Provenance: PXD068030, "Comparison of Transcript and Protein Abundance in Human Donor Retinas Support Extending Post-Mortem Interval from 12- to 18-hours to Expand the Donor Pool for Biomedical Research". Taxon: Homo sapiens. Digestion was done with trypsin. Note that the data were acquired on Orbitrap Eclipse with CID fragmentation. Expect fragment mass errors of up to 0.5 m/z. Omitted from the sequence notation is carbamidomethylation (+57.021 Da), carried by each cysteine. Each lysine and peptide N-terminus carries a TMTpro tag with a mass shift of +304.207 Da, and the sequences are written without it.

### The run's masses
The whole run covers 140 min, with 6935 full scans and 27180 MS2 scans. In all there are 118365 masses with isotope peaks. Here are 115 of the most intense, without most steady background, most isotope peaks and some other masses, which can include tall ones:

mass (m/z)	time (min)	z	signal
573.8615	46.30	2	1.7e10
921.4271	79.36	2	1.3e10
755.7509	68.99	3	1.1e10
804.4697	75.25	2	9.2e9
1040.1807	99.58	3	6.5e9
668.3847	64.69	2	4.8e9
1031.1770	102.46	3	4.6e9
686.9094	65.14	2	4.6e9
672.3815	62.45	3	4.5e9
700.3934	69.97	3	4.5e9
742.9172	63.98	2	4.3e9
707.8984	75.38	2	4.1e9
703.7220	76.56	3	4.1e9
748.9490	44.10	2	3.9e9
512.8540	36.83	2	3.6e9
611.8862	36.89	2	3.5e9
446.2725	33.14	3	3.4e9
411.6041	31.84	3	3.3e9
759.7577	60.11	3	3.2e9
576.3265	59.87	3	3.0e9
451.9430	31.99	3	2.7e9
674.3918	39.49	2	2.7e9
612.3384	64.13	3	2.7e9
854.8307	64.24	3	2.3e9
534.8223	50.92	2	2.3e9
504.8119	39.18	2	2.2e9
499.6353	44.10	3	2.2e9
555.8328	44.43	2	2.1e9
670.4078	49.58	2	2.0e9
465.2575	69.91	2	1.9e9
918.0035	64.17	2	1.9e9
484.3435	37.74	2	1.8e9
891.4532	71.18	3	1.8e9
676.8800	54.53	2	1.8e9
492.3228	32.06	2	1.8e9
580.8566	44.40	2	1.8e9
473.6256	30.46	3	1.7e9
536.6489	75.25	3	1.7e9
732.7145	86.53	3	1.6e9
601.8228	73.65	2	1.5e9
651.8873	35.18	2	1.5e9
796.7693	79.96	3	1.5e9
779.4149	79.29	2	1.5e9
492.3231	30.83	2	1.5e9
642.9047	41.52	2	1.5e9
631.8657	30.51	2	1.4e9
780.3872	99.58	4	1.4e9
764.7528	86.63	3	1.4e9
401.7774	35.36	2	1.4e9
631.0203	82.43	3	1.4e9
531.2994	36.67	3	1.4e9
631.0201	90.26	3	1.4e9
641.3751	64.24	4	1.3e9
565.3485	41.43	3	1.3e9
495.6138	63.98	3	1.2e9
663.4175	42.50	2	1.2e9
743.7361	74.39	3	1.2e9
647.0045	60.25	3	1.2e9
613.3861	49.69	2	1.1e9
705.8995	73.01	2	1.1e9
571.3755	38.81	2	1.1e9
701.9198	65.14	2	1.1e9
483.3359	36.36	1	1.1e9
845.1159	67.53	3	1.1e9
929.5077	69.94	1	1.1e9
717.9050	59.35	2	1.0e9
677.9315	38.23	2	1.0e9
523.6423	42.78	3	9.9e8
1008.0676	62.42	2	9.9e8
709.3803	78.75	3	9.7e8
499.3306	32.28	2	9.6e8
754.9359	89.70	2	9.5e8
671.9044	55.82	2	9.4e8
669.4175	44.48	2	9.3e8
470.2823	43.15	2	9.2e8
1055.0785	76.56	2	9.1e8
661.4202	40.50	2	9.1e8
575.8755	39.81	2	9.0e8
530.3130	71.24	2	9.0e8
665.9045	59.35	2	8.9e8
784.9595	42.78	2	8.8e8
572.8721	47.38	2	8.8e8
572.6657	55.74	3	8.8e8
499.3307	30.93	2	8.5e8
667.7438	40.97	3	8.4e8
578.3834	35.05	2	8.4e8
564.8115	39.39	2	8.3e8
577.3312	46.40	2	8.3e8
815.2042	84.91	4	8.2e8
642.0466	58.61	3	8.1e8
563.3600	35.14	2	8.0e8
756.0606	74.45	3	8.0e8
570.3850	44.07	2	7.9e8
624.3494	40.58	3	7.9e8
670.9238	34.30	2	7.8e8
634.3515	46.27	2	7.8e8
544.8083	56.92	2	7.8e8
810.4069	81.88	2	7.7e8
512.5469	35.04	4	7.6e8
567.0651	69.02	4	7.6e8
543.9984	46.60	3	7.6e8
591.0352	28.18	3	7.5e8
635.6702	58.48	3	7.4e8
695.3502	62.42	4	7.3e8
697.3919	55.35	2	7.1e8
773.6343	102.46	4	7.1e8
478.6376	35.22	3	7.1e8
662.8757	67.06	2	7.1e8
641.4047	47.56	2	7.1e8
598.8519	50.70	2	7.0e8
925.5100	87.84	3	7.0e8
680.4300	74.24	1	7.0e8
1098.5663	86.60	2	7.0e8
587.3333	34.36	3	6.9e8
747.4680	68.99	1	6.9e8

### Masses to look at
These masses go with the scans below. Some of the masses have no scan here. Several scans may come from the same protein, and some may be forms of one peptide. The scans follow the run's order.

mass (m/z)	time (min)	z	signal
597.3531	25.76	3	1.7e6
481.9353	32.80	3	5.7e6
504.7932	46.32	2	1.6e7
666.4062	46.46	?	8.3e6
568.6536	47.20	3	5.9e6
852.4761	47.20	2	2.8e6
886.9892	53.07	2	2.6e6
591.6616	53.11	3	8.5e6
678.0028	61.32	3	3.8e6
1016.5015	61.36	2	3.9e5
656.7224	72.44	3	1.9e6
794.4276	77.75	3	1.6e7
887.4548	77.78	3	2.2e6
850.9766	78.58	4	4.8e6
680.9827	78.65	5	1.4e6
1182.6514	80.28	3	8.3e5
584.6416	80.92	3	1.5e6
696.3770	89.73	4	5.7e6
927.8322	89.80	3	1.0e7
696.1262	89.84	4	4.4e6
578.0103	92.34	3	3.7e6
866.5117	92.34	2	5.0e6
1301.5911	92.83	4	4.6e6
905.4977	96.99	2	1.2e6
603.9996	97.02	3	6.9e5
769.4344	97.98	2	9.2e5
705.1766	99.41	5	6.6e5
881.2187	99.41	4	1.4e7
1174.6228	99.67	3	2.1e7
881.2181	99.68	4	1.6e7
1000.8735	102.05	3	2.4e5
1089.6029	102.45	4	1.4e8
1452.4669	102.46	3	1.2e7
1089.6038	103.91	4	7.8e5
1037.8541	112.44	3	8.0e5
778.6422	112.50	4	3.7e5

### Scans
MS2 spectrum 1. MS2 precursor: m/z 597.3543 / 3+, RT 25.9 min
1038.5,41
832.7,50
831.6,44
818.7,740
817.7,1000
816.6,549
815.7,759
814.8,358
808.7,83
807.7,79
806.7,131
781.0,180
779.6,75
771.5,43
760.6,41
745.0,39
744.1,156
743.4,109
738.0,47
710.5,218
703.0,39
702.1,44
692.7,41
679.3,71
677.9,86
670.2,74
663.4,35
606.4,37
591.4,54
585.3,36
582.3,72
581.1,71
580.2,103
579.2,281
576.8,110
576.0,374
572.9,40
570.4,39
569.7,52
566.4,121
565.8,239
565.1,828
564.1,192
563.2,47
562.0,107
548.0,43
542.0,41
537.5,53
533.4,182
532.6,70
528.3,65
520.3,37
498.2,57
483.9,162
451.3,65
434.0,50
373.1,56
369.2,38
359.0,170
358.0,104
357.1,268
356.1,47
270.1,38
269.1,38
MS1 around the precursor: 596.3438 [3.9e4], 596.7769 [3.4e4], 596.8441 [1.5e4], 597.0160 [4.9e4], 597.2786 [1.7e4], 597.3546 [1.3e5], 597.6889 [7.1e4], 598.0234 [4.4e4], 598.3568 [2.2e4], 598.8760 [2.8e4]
Peptide candidates:
1) EKEQSEK (very likely)
Explained peaks:
451.3 y1

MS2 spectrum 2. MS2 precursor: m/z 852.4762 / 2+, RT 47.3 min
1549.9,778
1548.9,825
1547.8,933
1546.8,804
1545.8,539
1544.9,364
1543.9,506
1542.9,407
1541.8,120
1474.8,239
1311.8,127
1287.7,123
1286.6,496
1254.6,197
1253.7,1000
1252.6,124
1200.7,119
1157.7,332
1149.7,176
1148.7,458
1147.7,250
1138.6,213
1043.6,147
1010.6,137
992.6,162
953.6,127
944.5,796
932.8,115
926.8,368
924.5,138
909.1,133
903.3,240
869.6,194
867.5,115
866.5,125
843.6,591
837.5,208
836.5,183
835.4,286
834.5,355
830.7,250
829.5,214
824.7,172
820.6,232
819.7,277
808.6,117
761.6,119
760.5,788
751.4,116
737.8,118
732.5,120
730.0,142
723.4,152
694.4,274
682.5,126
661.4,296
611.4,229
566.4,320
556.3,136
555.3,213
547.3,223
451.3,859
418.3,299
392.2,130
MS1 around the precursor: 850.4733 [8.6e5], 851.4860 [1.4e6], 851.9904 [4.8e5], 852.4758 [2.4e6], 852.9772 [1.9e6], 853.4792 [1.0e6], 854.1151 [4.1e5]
Peptide candidates:
1) IENVSYQDK (near certain)
Explained peaks:
418.3 b1
451.3 y1
547.3 b2
566.4 y2
661.4 b3
694.4 y3
732.5 a4
760.5 b4
761.6 b4 isotope
829.5 b5-H2O
843.6 precursor-H2O++
944.5 y5
992.6 b6-H2O
1010.6 b6
1043.6 y6
1138.6 b7
1157.7 y7
1253.7 b8
1254.6 b8 isotope
1286.6 y8
1287.7 y8 isotope

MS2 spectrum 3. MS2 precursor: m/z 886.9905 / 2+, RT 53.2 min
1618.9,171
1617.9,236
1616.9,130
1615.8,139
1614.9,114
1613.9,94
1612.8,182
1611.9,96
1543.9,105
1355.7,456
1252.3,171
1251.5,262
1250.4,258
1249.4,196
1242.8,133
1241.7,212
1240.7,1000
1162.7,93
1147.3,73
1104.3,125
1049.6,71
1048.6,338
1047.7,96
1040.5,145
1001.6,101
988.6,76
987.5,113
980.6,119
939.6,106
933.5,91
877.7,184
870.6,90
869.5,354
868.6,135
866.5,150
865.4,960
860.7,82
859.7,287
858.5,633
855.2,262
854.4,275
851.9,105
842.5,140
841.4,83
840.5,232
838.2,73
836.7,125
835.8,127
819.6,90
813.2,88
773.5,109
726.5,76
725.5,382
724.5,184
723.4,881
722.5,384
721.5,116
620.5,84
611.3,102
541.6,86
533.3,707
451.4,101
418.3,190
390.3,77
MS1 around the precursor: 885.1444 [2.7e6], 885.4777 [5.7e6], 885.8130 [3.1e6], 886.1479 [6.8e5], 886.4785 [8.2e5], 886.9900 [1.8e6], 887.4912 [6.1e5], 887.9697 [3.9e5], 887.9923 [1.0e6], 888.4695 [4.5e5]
Peptide candidates:
1) IN[+0.9840]SITVDNCK (near certain)
Explained peaks:
390.3 a1
418.3 b1
451.4 y1
533.3 b2
611.3 y2
620.5 b3
725.5 y3
726.5 y3 isotope
840.5 y4
841.4 y4 isotope
933.5 b6
939.6 y5
1040.5 y6
1048.6 b7
1049.6 b7 isotope
1162.7 b8
1240.7 y8
1241.7 y8 isotope
1355.7 y9

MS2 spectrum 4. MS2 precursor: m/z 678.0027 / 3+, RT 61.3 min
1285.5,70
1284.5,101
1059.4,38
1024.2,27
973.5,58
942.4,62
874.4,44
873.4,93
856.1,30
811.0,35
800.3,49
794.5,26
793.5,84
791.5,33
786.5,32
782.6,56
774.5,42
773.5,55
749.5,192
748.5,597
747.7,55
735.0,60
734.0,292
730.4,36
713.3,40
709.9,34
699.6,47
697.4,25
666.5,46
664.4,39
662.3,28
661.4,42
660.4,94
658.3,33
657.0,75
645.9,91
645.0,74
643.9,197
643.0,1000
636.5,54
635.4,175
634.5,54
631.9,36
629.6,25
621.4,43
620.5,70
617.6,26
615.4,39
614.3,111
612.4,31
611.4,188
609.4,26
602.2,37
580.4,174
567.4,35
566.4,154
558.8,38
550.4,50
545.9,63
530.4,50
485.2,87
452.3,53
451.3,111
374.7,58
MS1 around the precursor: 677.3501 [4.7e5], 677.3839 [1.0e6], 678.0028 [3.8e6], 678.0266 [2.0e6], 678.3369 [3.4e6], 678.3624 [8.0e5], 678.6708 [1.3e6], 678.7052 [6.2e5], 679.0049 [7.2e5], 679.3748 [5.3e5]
Peptide candidates:
1) TTQIPQWCVEYM[+15.9949]R (near certain)
Explained peaks:
485.2 y3
530.4 y7++
580.4 b7++
614.3 y4
615.4 y4 isotope
635.4 b3
636.5 b3 isotope
643.0 y9++
660.4 b8++
699.6 y10++
709.9 b9++
713.3 y5
730.4 b4-H2O
748.5 b4
749.5 b4 isotope
873.4 y6
874.4 y6 isotope
973.5 b6
1059.4 y7
1284.5 y9
1285.5 y9 isotope

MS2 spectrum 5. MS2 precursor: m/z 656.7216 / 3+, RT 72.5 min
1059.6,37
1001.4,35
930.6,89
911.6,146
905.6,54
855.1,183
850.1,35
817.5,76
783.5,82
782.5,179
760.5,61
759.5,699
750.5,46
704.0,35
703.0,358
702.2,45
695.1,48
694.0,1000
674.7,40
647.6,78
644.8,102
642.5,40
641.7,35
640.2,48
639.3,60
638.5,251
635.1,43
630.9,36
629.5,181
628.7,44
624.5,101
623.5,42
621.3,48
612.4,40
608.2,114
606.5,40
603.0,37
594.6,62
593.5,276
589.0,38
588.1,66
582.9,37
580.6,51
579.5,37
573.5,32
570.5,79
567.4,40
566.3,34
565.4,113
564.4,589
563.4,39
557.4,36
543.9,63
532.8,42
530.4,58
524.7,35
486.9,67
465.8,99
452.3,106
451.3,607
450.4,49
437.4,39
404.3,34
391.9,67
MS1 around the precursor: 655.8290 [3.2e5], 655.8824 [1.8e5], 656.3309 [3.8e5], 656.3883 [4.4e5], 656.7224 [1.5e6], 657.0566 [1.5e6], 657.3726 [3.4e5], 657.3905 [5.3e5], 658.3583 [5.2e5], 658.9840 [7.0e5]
Peptide candidates:
1) VSNLVIEDTELK (near certain)
Explained peaks:
404.3 b1
451.3 y1
452.3 y1 isotope
465.8 b6++
564.4 y2
565.4 y2 isotope
629.5 b9-H2O++
638.5 b9++
694.0 b10-H2O++
703.0 b10++
759.5 b11++
817.5 b5
930.6 b6
1059.6 b7

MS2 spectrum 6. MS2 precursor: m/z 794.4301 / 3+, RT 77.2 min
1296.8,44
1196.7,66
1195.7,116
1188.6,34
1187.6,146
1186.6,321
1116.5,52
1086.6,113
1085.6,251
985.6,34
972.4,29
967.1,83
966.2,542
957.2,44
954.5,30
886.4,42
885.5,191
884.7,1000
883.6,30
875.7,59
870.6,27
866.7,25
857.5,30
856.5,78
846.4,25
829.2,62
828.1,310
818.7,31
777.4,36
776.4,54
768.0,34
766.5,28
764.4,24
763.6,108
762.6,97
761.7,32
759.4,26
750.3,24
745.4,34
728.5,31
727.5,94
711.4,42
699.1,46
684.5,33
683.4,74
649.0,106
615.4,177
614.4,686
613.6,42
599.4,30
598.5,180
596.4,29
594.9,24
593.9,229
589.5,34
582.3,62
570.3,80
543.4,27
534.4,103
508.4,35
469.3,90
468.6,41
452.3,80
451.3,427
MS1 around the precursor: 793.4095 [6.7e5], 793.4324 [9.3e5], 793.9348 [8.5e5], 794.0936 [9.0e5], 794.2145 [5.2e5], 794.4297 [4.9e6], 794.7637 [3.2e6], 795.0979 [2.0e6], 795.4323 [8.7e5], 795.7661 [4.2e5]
Peptide candidates:
1) YGGESSSITPLEELYK (near certain)
Explained peaks:
451.3 y1
452.3 y1 isotope
534.4 b8-H2O++
543.4 b8++
582.3 b3
593.9 b9++
598.5 y7++
614.4 y2
615.4 y2 isotope
649.0 y8++
683.4 a4
699.1 b11++
711.4 b4
727.5 y3
728.5 y3 isotope
763.6 b12++
828.1 b13++
856.5 y4
857.5 y4 isotope
884.7 b14++
954.5 b7-H2O
966.2 b15++
972.4 b7
985.6 y5
1085.6 b8
1086.6 b8 isotope
1186.6 b9
1187.6 b9 isotope
1195.7 y7
1196.7 y7 isotope
1296.8 y8

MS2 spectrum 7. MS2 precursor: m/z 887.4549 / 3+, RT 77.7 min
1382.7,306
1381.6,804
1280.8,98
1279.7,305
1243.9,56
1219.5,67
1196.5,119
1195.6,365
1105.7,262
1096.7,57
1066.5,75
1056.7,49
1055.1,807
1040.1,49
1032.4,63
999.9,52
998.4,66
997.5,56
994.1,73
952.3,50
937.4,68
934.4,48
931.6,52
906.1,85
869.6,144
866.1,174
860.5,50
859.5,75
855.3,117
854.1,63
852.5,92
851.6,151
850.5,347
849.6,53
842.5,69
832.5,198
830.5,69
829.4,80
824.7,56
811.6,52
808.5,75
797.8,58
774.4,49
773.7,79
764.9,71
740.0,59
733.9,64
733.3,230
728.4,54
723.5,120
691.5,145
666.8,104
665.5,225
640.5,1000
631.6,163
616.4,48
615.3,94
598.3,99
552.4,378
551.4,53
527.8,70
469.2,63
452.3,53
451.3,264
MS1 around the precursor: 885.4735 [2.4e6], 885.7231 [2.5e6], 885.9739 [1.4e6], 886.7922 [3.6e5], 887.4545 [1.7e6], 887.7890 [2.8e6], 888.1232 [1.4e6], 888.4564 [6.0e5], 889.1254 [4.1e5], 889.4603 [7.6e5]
Peptide candidates:
1) DPYQEEEWPQGFGQLTK (near certain)
Explained peaks:
451.3 y1
452.3 y1 isotope
527.8 y7++
552.4 y2
598.3 b7++
631.6 y9-H2O++
640.5 y9++
665.5 y3
691.5 b8++
733.3 y10++
740.0 b9++
808.5 b4
832.5 b11++ or y5-H2O
850.5 y5
851.6 y5 isotope
906.1 b12++
934.4 b13++
937.4 b5
998.4 b14++
1055.1 b15++
1066.5 b6
1105.7 b16++
1195.6 b7
1196.5 b7 isotope
1279.7 y9
1280.8 y9 isotope
1381.6 b8
1382.7 b8 isotope

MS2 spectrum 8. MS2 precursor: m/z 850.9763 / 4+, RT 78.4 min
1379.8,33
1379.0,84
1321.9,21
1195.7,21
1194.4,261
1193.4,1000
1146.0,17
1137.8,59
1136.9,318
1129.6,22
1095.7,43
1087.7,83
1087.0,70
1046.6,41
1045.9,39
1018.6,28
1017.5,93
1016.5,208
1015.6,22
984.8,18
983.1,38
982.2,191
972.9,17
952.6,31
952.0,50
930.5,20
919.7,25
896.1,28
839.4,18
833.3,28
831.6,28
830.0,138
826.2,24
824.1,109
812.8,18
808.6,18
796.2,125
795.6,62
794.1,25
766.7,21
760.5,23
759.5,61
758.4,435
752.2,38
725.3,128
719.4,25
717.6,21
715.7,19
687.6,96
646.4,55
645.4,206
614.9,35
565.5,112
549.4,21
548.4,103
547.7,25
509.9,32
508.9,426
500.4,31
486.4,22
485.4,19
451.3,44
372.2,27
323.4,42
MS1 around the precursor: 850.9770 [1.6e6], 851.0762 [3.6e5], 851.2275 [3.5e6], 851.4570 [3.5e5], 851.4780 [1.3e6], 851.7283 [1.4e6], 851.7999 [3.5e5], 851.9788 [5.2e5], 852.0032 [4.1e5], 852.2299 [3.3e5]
Peptide candidates:
1) EKIDPLEVEEGDPIVLPCNPPK (near certain)
Explained peaks:
323.4 y3++
451.3 y1
508.9 y6++
548.4 y2
549.4 y2 isotope
565.5 y7++
614.9 y8++
645.4 y3
646.4 y3 isotope
717.6 b7++
831.6 b9++
896.1 b10++
982.2 b12++
1016.5 y6
1017.5 y6 isotope
1129.6 y7
1136.9 b15++
1193.4 b16++
1321.9 b18++
1379.0 b19++

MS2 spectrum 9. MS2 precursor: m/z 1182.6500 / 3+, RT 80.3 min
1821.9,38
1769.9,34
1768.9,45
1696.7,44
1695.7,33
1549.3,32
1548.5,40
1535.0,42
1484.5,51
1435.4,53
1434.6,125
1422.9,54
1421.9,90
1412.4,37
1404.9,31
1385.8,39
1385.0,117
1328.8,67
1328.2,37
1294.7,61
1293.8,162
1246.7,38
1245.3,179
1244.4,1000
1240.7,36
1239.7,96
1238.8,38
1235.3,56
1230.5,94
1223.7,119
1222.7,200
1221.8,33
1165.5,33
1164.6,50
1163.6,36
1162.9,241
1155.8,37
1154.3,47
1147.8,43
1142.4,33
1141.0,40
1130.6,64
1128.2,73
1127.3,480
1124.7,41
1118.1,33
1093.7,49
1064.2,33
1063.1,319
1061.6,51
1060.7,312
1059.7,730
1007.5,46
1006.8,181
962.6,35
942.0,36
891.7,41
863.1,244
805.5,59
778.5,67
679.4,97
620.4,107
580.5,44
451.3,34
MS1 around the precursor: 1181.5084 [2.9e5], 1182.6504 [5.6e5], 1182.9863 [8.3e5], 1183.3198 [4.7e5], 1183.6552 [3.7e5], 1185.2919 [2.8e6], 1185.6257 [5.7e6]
Peptide candidates:
1) KEEEN[+0.9840]ASVIDSAELQAYPALVVEK (very likely)
Explained peaks:
451.3 y1
580.5 y2
620.4 b5++
679.4 y3
778.5 y4
805.5 b9++
863.1 b10++
891.7 y5
942.0 b12++
962.6 y6
1006.8 b13++
1059.7 y7
1060.7 y7 isotope
1063.1 b14++
1124.7 b4
1127.3 b15++
1162.9 b16++
1222.7 y8
1223.7 y8 isotope
1239.7 b5
1240.7 b5 isotope
1244.4 b17++
1293.8 y9
1294.7 y9 isotope
1328.2 b19++
1385.0 b20++
1404.9 y10-NH3
1421.9 y10
1422.9 y10 isotope
1434.6 b21++
1535.0 y11
1548.5 b23++
1821.9 y14

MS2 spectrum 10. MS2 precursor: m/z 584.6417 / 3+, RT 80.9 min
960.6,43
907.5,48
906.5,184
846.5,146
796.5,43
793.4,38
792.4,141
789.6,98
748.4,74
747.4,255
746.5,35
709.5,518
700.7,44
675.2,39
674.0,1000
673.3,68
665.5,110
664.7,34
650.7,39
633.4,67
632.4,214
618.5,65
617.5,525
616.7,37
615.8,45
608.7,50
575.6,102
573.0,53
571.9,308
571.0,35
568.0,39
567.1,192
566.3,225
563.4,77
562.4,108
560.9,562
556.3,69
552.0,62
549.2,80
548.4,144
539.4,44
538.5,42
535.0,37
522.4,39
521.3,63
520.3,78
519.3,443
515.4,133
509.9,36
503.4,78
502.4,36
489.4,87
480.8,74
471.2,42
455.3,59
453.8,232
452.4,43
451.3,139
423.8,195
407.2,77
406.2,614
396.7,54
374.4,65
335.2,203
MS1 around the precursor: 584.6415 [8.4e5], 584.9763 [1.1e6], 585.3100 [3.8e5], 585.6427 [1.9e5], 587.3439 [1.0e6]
Peptide candidates:
1) IAEEVNCLLACR (near certain)
Explained peaks:
335.2 y2
396.7 y6++
406.2 y3
407.2 y3 isotope
423.8 b5++
453.8 y7++
480.8 b6++
489.4 b2
503.4 y8++
519.3 y4
520.3 y4 isotope
560.9 b7++
617.5 b8++
632.4 y5
633.4 y5 isotope
674.0 b9++
709.5 b10++
747.4 b4
748.4 b4 isotope
789.6 b11++
792.4 y6
793.4 y6 isotope
846.5 b5
906.5 y7
907.5 y7 isotope
960.6 b6

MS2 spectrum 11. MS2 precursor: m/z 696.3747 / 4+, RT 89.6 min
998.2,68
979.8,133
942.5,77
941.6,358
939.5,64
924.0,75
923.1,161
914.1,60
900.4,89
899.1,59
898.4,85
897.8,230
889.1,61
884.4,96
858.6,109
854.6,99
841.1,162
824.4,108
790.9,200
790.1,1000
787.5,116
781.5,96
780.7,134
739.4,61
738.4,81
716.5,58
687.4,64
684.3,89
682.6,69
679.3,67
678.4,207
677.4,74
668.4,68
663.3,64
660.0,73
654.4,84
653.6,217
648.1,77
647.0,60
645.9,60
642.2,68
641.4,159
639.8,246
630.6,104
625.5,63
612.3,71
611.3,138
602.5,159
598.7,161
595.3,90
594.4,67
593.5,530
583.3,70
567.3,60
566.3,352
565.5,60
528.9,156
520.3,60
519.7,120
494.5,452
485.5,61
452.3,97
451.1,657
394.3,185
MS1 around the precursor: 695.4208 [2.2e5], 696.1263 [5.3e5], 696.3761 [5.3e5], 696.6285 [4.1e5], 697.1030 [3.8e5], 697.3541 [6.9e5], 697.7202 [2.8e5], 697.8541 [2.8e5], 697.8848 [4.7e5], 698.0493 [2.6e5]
Peptide candidates:
1) IIANALSSEPACLAEIEEDK at M+1 (near certain)
Explained peaks:
494.5 b7++
566.3 y2
567.3 y2 isotope
602.5 b3
678.4 y3-NH3
679.3 y3-NH3 isotope
716.5 b4
787.5 b5
790.1 y11++
824.4 y4
854.6 y12++
858.6 b14++
897.8 y13++
923.1 b15++
941.6 y14++
979.8 b16++
998.2 y15++

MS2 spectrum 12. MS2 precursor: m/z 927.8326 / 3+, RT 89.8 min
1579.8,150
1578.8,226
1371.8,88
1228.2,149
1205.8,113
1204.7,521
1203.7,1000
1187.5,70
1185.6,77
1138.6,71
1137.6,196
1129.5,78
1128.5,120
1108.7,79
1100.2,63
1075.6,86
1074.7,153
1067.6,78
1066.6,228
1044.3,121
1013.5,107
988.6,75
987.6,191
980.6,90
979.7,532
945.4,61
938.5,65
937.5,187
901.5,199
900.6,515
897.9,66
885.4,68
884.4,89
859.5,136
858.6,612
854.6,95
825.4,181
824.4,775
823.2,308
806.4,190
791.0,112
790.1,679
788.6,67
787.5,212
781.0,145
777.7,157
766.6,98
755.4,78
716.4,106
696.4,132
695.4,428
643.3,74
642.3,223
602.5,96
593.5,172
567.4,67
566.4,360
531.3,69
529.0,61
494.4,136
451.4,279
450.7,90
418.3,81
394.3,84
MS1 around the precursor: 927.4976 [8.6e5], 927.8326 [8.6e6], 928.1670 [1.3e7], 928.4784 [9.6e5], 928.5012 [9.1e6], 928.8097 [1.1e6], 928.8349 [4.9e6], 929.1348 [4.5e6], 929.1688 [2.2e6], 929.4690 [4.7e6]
Peptide candidates:
1) IIANALSSEPACLAEIEEDK (near certain)
Explained peaks:
394.3 b5++
418.3 b1
451.4 y1
494.4 b7++
531.3 b2
566.4 y2
567.4 y2 isotope
602.5 b3
695.4 y3
696.4 y3 isotope
716.4 b4
766.6 b12++
781.0 y11-H2O++
787.5 b5
788.6 b5 isotope
790.1 y11++
806.4 y4-H2O
823.2 b13++
824.4 y4
825.4 y4 isotope
854.6 y12++
858.6 b14++
897.9 y13++
900.6 b6
901.5 b6 isotope
937.5 y5
938.5 y5 isotope
979.7 b16++
987.6 b7
988.6 b7 isotope
1044.3 b17++
1066.6 y6
1067.6 y6 isotope
1074.7 b8
1075.6 b8 isotope
1108.7 b18++
1137.6 y7
1138.6 y7 isotope
1185.6 b9-H2O
1203.7 b9
1204.7 b9 isotope
1371.8 b11
1578.8 y11
1579.8 y11 isotope

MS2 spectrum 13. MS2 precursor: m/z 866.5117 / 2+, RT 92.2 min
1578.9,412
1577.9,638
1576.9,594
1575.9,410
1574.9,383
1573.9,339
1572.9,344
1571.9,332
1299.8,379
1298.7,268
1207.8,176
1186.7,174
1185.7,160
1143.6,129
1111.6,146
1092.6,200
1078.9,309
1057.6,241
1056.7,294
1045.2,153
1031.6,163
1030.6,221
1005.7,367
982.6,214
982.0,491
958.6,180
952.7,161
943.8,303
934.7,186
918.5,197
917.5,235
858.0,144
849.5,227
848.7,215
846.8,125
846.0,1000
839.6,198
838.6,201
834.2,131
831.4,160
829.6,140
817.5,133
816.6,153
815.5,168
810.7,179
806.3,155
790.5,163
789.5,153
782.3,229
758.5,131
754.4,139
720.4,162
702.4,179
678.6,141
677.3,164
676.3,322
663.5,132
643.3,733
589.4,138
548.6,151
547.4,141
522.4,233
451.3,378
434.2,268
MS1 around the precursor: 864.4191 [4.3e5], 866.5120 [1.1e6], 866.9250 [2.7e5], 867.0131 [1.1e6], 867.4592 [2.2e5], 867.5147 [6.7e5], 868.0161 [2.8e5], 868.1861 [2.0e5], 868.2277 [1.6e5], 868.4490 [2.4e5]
Peptide candidates:
1) ELELQILTEAIR (very likely)
Explained peaks:
434.2 b1
547.4 b2
589.4 y5
676.3 b3
677.3 b3 isotope
702.4 y6
789.5 b4
815.5 y7
917.5 b5
1030.6 b6
1031.6 b6 isotope
1056.7 y9
1057.6 y9 isotope
1143.6 b7
1185.7 y10
1298.7 y11

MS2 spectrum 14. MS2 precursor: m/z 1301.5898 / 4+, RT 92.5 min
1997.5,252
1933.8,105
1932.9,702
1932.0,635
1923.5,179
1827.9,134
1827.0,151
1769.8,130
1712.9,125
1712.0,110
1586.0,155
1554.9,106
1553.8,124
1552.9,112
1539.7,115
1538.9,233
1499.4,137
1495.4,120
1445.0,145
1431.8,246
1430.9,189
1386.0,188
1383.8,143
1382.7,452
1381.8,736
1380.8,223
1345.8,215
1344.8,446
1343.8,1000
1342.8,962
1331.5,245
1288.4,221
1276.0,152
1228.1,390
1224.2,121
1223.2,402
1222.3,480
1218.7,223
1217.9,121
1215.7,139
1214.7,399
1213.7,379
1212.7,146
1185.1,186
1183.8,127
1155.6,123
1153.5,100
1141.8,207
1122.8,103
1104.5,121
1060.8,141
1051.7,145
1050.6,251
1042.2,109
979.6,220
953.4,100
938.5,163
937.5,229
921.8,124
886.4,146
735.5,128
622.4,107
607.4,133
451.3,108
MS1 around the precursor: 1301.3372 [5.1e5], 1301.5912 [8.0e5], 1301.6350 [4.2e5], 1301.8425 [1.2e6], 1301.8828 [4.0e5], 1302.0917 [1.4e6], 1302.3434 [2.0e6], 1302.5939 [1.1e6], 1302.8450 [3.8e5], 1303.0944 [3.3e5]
Peptide candidates:
1) FVAISDLYEPIDDGCESQVFCSCSYDATTHFETTCNDIK (very likely)
Explained peaks:
451.3 y1
607.4 b8++
622.4 b3
735.5 b4
937.5 b6
938.5 b6 isotope
953.4 y5
1050.6 b7
1051.7 b7 isotope
1155.6 y7
1213.7 b8
1217.9 y28+++
1222.3 b19++
1342.8 b9
1343.8 b9 isotope
1430.9 y21++
1431.8 y9
1499.4 b23++
1552.9 b11
1553.8 b11 isotope

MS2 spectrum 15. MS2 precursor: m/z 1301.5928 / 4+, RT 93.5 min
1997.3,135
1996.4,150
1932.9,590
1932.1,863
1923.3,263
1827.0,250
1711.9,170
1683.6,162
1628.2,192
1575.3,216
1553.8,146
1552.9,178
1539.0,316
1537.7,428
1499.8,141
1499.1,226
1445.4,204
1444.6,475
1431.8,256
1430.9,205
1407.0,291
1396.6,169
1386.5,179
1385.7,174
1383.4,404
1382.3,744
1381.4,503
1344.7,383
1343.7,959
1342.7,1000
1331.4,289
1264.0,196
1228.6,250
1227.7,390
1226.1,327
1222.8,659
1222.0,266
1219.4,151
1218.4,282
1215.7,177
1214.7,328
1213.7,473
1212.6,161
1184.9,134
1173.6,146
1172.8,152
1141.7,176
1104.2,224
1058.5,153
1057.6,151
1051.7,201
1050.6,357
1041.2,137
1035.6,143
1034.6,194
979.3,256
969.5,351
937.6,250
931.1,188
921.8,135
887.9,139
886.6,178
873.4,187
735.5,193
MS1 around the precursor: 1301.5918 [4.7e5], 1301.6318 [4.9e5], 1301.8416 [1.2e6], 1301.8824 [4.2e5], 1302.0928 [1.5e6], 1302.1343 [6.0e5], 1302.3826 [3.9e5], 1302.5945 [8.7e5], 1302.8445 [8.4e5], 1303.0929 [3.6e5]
The same precursor as scan 14. The peaks in common include that scan's b6, b7, b8, b9, b11, b23++, y9 and y21++.
Peptide candidates:
1) FVAISDLYEPIDDGCESQVFCSCSYDATTHFETTCNDIK (very likely)
Explained peaks:
735.5 b4
937.6 b6
979.3 y14++
1050.6 b7
1051.7 b7 isotope
1104.2 y16++
1213.7 b8
1214.7 b8 isotope
1227.7 y18++
1342.7 b9
1343.7 b9 isotope
1381.4 y20++
1430.9 y21++
1431.8 y9
1499.1 b23++
1552.9 b11
1553.8 b11 isotope

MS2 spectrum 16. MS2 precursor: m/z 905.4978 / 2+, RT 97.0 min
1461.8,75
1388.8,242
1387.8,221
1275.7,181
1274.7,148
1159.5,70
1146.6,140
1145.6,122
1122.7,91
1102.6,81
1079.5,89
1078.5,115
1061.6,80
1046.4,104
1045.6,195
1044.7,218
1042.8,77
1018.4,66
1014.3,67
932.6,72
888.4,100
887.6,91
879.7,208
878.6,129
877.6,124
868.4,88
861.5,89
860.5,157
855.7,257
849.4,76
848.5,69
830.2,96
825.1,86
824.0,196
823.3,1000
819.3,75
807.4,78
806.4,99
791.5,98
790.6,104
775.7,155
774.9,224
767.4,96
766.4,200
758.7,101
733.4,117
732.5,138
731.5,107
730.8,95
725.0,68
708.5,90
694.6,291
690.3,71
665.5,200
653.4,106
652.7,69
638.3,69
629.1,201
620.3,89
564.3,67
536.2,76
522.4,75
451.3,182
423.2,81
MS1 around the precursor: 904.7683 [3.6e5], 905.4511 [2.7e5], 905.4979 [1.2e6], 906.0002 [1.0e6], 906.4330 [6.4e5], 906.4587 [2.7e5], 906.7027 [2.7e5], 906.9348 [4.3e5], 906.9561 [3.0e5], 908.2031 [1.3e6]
Peptide candidates:
1) LQSVQALTEIQEF (near certain)
Explained peaks:
423.2 y3
536.2 y4
665.5 y5
732.5 b4
766.4 y6
767.4 y6 isotope
860.5 b5
861.5 b5 isotope
879.7 y7
932.6 y8-H2O
1044.7 b7
1061.6 y9-NH3
1078.5 y9
1079.5 y9 isotope
1145.6 b8
1159.5 y10-H2O
1274.7 b9
1387.8 b10

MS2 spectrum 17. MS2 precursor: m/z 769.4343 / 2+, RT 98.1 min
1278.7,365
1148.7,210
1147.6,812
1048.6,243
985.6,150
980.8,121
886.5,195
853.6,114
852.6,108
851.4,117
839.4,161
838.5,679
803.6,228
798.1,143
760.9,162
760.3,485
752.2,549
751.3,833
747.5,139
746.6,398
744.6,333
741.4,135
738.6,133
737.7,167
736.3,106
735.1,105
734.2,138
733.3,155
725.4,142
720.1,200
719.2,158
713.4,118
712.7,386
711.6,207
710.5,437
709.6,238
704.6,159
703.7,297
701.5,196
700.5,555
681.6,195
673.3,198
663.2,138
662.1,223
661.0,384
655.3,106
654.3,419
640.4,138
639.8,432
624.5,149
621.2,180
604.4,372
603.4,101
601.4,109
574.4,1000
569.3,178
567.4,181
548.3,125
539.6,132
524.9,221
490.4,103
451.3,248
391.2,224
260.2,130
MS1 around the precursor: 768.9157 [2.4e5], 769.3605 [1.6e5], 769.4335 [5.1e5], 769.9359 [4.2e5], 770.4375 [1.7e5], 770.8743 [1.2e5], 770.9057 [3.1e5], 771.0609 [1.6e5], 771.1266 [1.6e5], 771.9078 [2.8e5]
Peptide candidates:
1) QLYEPLVMQL (near certain)
Explained peaks:
260.2 y2
391.2 y3
490.4 y4
603.4 y5
700.5 y6
701.5 y6 isotope
760.3 precursor-H2O++
838.5 b4
839.4 b4 isotope
1048.6 b6
1147.6 b7
1148.7 b7 isotope
1278.7 b8

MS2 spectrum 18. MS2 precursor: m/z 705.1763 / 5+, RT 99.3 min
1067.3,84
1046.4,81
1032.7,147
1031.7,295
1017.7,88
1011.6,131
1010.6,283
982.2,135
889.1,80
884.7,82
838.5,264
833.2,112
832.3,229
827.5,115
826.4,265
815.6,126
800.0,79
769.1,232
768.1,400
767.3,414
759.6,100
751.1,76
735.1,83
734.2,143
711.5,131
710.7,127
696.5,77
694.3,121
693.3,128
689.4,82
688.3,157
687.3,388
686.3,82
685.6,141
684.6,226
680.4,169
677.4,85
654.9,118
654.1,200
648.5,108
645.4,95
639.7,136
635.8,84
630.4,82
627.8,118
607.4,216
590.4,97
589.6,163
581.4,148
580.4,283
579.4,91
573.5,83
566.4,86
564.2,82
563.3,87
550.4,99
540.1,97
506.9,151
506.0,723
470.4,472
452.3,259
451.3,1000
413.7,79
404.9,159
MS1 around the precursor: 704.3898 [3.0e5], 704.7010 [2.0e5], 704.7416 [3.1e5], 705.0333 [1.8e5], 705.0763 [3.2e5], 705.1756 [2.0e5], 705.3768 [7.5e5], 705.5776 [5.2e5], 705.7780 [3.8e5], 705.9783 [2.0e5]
Peptide candidates:
1) GTVTYIAPPGNYDTSDVVLELEFEGVK (very likely)
Explained peaks:
413.7 b5++
451.3 y1
452.3 y1 isotope
470.4 b6++
506.0 b7++
550.4 y2
607.4 y3
645.4 b4-H2O
826.4 b5
884.7 y13++
1010.6 b7
1011.6 b7 isotope

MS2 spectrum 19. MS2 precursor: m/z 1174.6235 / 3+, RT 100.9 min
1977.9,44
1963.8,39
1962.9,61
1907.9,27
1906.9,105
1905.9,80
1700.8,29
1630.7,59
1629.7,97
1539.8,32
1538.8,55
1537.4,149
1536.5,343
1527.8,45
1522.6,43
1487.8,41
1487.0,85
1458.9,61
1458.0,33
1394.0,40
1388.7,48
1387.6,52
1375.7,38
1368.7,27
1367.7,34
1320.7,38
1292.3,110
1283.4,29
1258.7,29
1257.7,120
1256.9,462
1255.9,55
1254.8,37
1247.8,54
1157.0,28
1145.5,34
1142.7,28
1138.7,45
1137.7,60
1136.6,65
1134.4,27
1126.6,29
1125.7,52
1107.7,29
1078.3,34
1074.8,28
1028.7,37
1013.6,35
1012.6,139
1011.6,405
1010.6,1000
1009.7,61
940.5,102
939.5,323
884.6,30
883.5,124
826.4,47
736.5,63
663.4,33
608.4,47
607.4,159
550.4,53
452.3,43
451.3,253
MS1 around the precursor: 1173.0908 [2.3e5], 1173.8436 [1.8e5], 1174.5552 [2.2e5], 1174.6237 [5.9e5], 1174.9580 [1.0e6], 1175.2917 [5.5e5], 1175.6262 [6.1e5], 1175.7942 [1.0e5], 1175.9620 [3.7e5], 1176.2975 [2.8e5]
The same neutral mass as scan 18, at another charge, but 2 min later. Recurring here: that scan's b5, b7, y1, y2 and y3.
Peptide candidates:
1) GTVTYIAPPGNYDTSDVVLELEFEGVK (near certain)
Explained peaks:
451.3 y1
452.3 y1 isotope
550.4 y2
607.4 y3
608.4 y3 isotope
663.4 b4
736.5 y4
826.4 b5
883.5 y5
939.5 b6
940.5 b6 isotope
1010.6 b7
1011.6 b7 isotope
1012.6 y6
1013.6 y6 isotope
1028.7 b17++
1078.3 b18++
1254.8 y8
1255.9 b21++
1256.9 y20++
1292.3 y21++
1367.7 y9
1368.7 y9 isotope
1375.7 b11
1487.0 b25++
1536.5 b26++
1538.8 b12
1539.8 b12 isotope

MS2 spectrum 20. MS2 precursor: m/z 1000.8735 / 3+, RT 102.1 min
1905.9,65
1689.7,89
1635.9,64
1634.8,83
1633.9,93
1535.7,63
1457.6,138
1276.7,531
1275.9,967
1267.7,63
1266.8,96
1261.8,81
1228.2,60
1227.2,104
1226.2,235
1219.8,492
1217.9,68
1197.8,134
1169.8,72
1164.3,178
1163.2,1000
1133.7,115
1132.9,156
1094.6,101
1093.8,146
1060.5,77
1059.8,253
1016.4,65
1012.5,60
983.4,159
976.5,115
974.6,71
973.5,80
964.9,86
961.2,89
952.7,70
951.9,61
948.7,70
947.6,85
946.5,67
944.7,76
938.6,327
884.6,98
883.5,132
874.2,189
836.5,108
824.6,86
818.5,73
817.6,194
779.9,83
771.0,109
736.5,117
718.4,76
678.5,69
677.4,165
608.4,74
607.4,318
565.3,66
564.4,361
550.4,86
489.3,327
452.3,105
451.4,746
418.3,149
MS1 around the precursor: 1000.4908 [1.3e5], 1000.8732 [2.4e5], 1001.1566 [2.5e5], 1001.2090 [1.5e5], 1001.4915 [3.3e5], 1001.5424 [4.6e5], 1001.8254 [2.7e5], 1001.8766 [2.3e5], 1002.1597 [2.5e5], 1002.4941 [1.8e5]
Compared with scan 18, this peptide measures about 521.25 Da lighter. The peaks in common include scan 18's y1, y2 and y3. Moved by the same mass: scan 18's b7 to 489.3 (b2 here).
Peptide candidates:
1) IAPPGNYDTSDVVLELEFEGVK (near certain)
Explained peaks:
418.3 b1
451.4 y1
452.3 y1 isotope
489.3 b2
550.4 y2
607.4 y3
608.4 y3 isotope
736.5 y4
817.6 b13++
836.5 b6-H2O
874.2 b14++
883.5 y5
938.6 b15++
1012.5 y6
1059.8 b17++
1132.9 b18++
1197.8 b19++
1226.2 b20++
1266.8 b21-H2O++
1275.9 b21++
1633.9 b13
1634.8 b13 isotope

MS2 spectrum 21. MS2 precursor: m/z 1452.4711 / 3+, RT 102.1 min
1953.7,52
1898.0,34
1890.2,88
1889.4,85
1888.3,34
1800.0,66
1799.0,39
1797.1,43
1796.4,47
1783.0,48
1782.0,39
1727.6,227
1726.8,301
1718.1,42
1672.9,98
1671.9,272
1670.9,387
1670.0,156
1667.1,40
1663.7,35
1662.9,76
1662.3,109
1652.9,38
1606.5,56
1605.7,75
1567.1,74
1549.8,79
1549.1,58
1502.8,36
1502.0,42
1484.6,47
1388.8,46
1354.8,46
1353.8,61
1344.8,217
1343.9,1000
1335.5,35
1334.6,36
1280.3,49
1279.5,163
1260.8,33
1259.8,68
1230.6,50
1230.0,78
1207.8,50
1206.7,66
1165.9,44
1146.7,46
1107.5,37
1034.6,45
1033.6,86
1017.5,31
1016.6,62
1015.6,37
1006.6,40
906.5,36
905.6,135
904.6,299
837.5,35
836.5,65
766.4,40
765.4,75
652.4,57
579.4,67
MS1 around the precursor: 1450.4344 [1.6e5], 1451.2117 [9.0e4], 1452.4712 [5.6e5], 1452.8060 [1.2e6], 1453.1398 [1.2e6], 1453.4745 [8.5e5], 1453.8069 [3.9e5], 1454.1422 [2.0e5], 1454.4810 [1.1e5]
Peptide candidates:
1) YIAIASTTVETTDPEKEVEPALELLEPIDQK (near certain)
Explained peaks:
579.4 y2
652.4 b3
765.4 b4
766.4 b4 isotope
836.5 b5
837.5 b5 isotope
904.6 y5
1006.6 b7-H2O
1015.6 y6-H2O
1016.6 y6-NH3
1017.5 y6-NH3 isotope
1033.6 y6
1034.6 y6 isotope
1146.7 y7
1206.7 b9-H2O
1207.8 b9-H2O isotope
1259.8 y8
1260.8 y8 isotope
1279.5 b18++
1353.8 b10
1354.8 b10 isotope
1388.8 y9
1662.3 b25++
1670.0 y12
1670.9 b13
1671.9 b13 isotope
1726.8 b26++
1782.0 y13-NH3
1783.0 y13-NH3 isotope
1799.0 y13
1888.3 y29++
1889.4 b29++
1898.0 y14

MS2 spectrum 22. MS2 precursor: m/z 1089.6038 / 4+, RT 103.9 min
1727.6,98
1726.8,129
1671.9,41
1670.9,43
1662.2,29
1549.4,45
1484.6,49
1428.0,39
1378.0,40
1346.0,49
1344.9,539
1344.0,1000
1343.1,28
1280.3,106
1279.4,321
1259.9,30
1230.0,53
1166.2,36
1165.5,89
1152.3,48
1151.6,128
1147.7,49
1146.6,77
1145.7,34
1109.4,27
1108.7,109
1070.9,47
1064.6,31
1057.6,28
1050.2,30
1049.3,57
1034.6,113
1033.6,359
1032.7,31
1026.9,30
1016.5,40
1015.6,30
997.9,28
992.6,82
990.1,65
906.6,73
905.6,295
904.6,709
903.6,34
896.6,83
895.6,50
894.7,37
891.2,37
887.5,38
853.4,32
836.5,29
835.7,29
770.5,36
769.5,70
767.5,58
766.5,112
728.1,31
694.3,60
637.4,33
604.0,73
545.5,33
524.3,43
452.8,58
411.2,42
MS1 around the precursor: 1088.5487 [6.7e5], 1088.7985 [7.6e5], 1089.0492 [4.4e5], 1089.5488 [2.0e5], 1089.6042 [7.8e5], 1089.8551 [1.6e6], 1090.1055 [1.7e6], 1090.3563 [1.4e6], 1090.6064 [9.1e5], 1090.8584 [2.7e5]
Same neutral mass as scan 21, at another charge, but 2 min later. The peaks in common include that scan's b13, b18++, b26++, y5, y6, y7 and y8.
Peptide candidates:
1) YIAIASTTVETTDPEKEVEPALELLEPIDQK (very likely)
Explained peaks:
452.8 y5++
694.3 y3
835.7 y12++
887.5 y5-NH3
904.6 y5
1015.6 y6-H2O
1016.5 y6-NH3
1033.6 y6
1034.6 y6 isotope
1146.6 y7
1147.7 y7 isotope
1165.5 b16++
1259.9 y8
1279.4 b18++
1344.0 b19++
1428.0 b21++
1484.6 b22++
1670.9 b13
1671.9 b13 isotope
1726.8 b26++

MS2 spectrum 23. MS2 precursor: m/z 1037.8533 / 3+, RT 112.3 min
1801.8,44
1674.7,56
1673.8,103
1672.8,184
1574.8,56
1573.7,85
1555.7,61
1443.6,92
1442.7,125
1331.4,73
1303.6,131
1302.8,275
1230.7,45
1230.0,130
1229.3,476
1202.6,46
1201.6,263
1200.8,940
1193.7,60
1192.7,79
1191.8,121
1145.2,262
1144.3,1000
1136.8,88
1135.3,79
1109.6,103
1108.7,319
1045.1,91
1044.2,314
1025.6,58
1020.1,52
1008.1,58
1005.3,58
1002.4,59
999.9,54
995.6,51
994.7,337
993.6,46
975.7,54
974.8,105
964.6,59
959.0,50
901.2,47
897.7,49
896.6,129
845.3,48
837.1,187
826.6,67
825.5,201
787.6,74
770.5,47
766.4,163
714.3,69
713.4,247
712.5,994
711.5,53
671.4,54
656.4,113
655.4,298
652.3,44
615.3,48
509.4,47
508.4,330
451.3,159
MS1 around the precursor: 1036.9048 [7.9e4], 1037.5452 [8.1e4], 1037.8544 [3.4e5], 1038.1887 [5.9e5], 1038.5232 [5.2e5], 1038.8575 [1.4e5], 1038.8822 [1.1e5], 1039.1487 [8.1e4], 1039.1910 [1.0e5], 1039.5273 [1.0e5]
Peptide candidates:
1) EFANPTDDTFMVEDAVEAIGFGK (near certain)
Explained peaks:
451.3 y1
508.4 y2
509.4 y2 isotope
652.3 b3
655.4 y3
656.4 y3 isotope
711.5 y11-H2O++
712.5 y4
713.4 y4 isotope
766.4 b4
787.6 b11++
825.5 y5
826.6 y5 isotope
837.1 b12++
896.6 y6
897.7 y6 isotope
959.0 b14++
964.6 b6
994.7 b15++
1008.1 y16-H2O++
1025.6 y7
1044.2 b16++
1108.7 b17++
1135.3 b18-H2O++
1144.3 b18++
1191.8 b19-H2O++
1200.8 b19++
1229.3 b20++
1230.7 y20++
1302.8 b21++
1442.7 b10
1443.6 b10 isotope
1555.7 b11-H2O
1573.7 b11
1574.8 b11 isotope
1672.8 b12
1673.8 b12 isotope
1801.8 b13

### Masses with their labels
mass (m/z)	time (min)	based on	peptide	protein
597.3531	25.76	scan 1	EKEQSEK	NIPBL (or a close relative)
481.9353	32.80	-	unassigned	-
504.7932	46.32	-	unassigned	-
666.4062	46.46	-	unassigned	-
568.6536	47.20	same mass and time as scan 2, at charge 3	IENVSYQDK	CHL1
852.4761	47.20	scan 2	IENVSYQDK	CHL1
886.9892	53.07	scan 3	IN[+0.9840]SITVDNCK	CAP1
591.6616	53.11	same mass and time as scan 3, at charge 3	IN[+0.9840]SITVDNCK	CAP1
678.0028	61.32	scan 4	TTQIPQWCVEYM[+15.9949]R	DHX15
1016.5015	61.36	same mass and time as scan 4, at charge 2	TTQIPQWCVEYM[+15.9949]R	DHX15
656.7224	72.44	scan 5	VSNLVIEDTELK	CAP1
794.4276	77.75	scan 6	YGGESSSITPLEELYK	GDI1
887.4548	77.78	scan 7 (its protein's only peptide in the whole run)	DPYQEEEWPQGFGQLTK	ACP2 (rests on one peptide)
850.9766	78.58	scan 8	EKIDPLEVEEGDPIVLPCNPPK	CHL1
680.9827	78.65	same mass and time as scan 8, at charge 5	EKIDPLEVEEGDPIVLPCNPPK	CHL1
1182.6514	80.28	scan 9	KEEEN[+0.9840]ASVIDSAELQAYPALVVEK	PRKDC
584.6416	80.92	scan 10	IAEEVNCLLACR	NIPBL
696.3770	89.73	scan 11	IIANALSSEPACLAEIEEDK at M+1	PRKDC
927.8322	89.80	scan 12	IIANALSSEPACLAEIEEDK	PRKDC
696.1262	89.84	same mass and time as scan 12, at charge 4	IIANALSSEPACLAEIEEDK	PRKDC
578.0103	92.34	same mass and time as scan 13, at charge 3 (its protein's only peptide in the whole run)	ELELQILTEAIR	ARHGEF7 (rests on one peptide)
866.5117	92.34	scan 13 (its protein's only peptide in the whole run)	ELELQILTEAIR	ARHGEF7 (rests on one peptide)
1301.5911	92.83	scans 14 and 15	FVAISDLYEPIDDGCESQVFCSCSYDATTHFETTCNDIK	GDI1
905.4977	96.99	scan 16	LQSVQALTEIQEF	PRKDC
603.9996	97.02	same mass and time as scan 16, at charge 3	LQSVQALTEIQEF	PRKDC
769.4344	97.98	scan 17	QLYEPLVMQL	PRKDC
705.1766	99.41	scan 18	GTVTYIAPPGNYDTSDVVLELEFEGVK	ATP6V1A
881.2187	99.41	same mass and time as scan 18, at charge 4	GTVTYIAPPGNYDTSDVVLELEFEGVK	ATP6V1A
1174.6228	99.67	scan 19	GTVTYIAPPGNYDTSDVVLELEFEGVK	ATP6V1A
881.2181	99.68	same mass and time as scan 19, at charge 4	GTVTYIAPPGNYDTSDVVLELEFEGVK	ATP6V1A
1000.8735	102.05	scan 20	IAPPGNYDTSDVVLELEFEGVK	ATP6V1A
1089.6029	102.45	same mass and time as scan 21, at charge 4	YIAIASTTVETTDPEKEVEPALELLEPIDQK	GDI1
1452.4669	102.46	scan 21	YIAIASTTVETTDPEKEVEPALELLEPIDQK	GDI1
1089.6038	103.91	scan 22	YIAIASTTVETTDPEKEVEPALELLEPIDQK	GDI1
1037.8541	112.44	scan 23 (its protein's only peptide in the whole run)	EFANPTDDTFMVEDAVEAIGFGK	SVOP (rests on one peptide)
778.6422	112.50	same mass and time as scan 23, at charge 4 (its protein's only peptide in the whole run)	EFANPTDDTFMVEDAVEAIGFGK	SVOP (rests on one peptide)

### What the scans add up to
- Scans 1 and 10: 2 peptides of Nipped-B-like protein (NIPBL, Q6KC79). These scans cover residues 46-57 and 335-341 of its 2804 residues. 1 of the peptides could also come from a close relative.
- Scans 2 and 8: 2 peptides of Neural cell adhesion molecule L1-like protein (CHL1, O00533). These scans cover residues 136-157 and 297-305 of its 1208 residues.
- Scans 3 and 5: 2 peptides of Adenylyl cyclase-associated protein 1 (CAP1, Q01518). These scans cover residues 337-348 and 367-376 of its 475 residues.
- Scans 6, 14, 15, 21 and 22: 3 peptides of Rab GDP dissociation inhibitor alpha (GDI1, P31150). These scans cover residues 39-54 and 349-418 of its 447 residues.
- Scans 9, 11, 12, 16 and 17: 4 peptides of DNA-dependent protein kinase catalytic subunit (PRKDC, P78527). These scans cover residues 982-991, 3129-3141, 3336-3355 and 3426-3449 of its 4128 residues.
- Scans 18, 19 and 20: 2 peptides of V-type proton ATPase catalytic subunit A (ATP6V1A, P38606). These scans cover residues 174-200 of its 617 residues.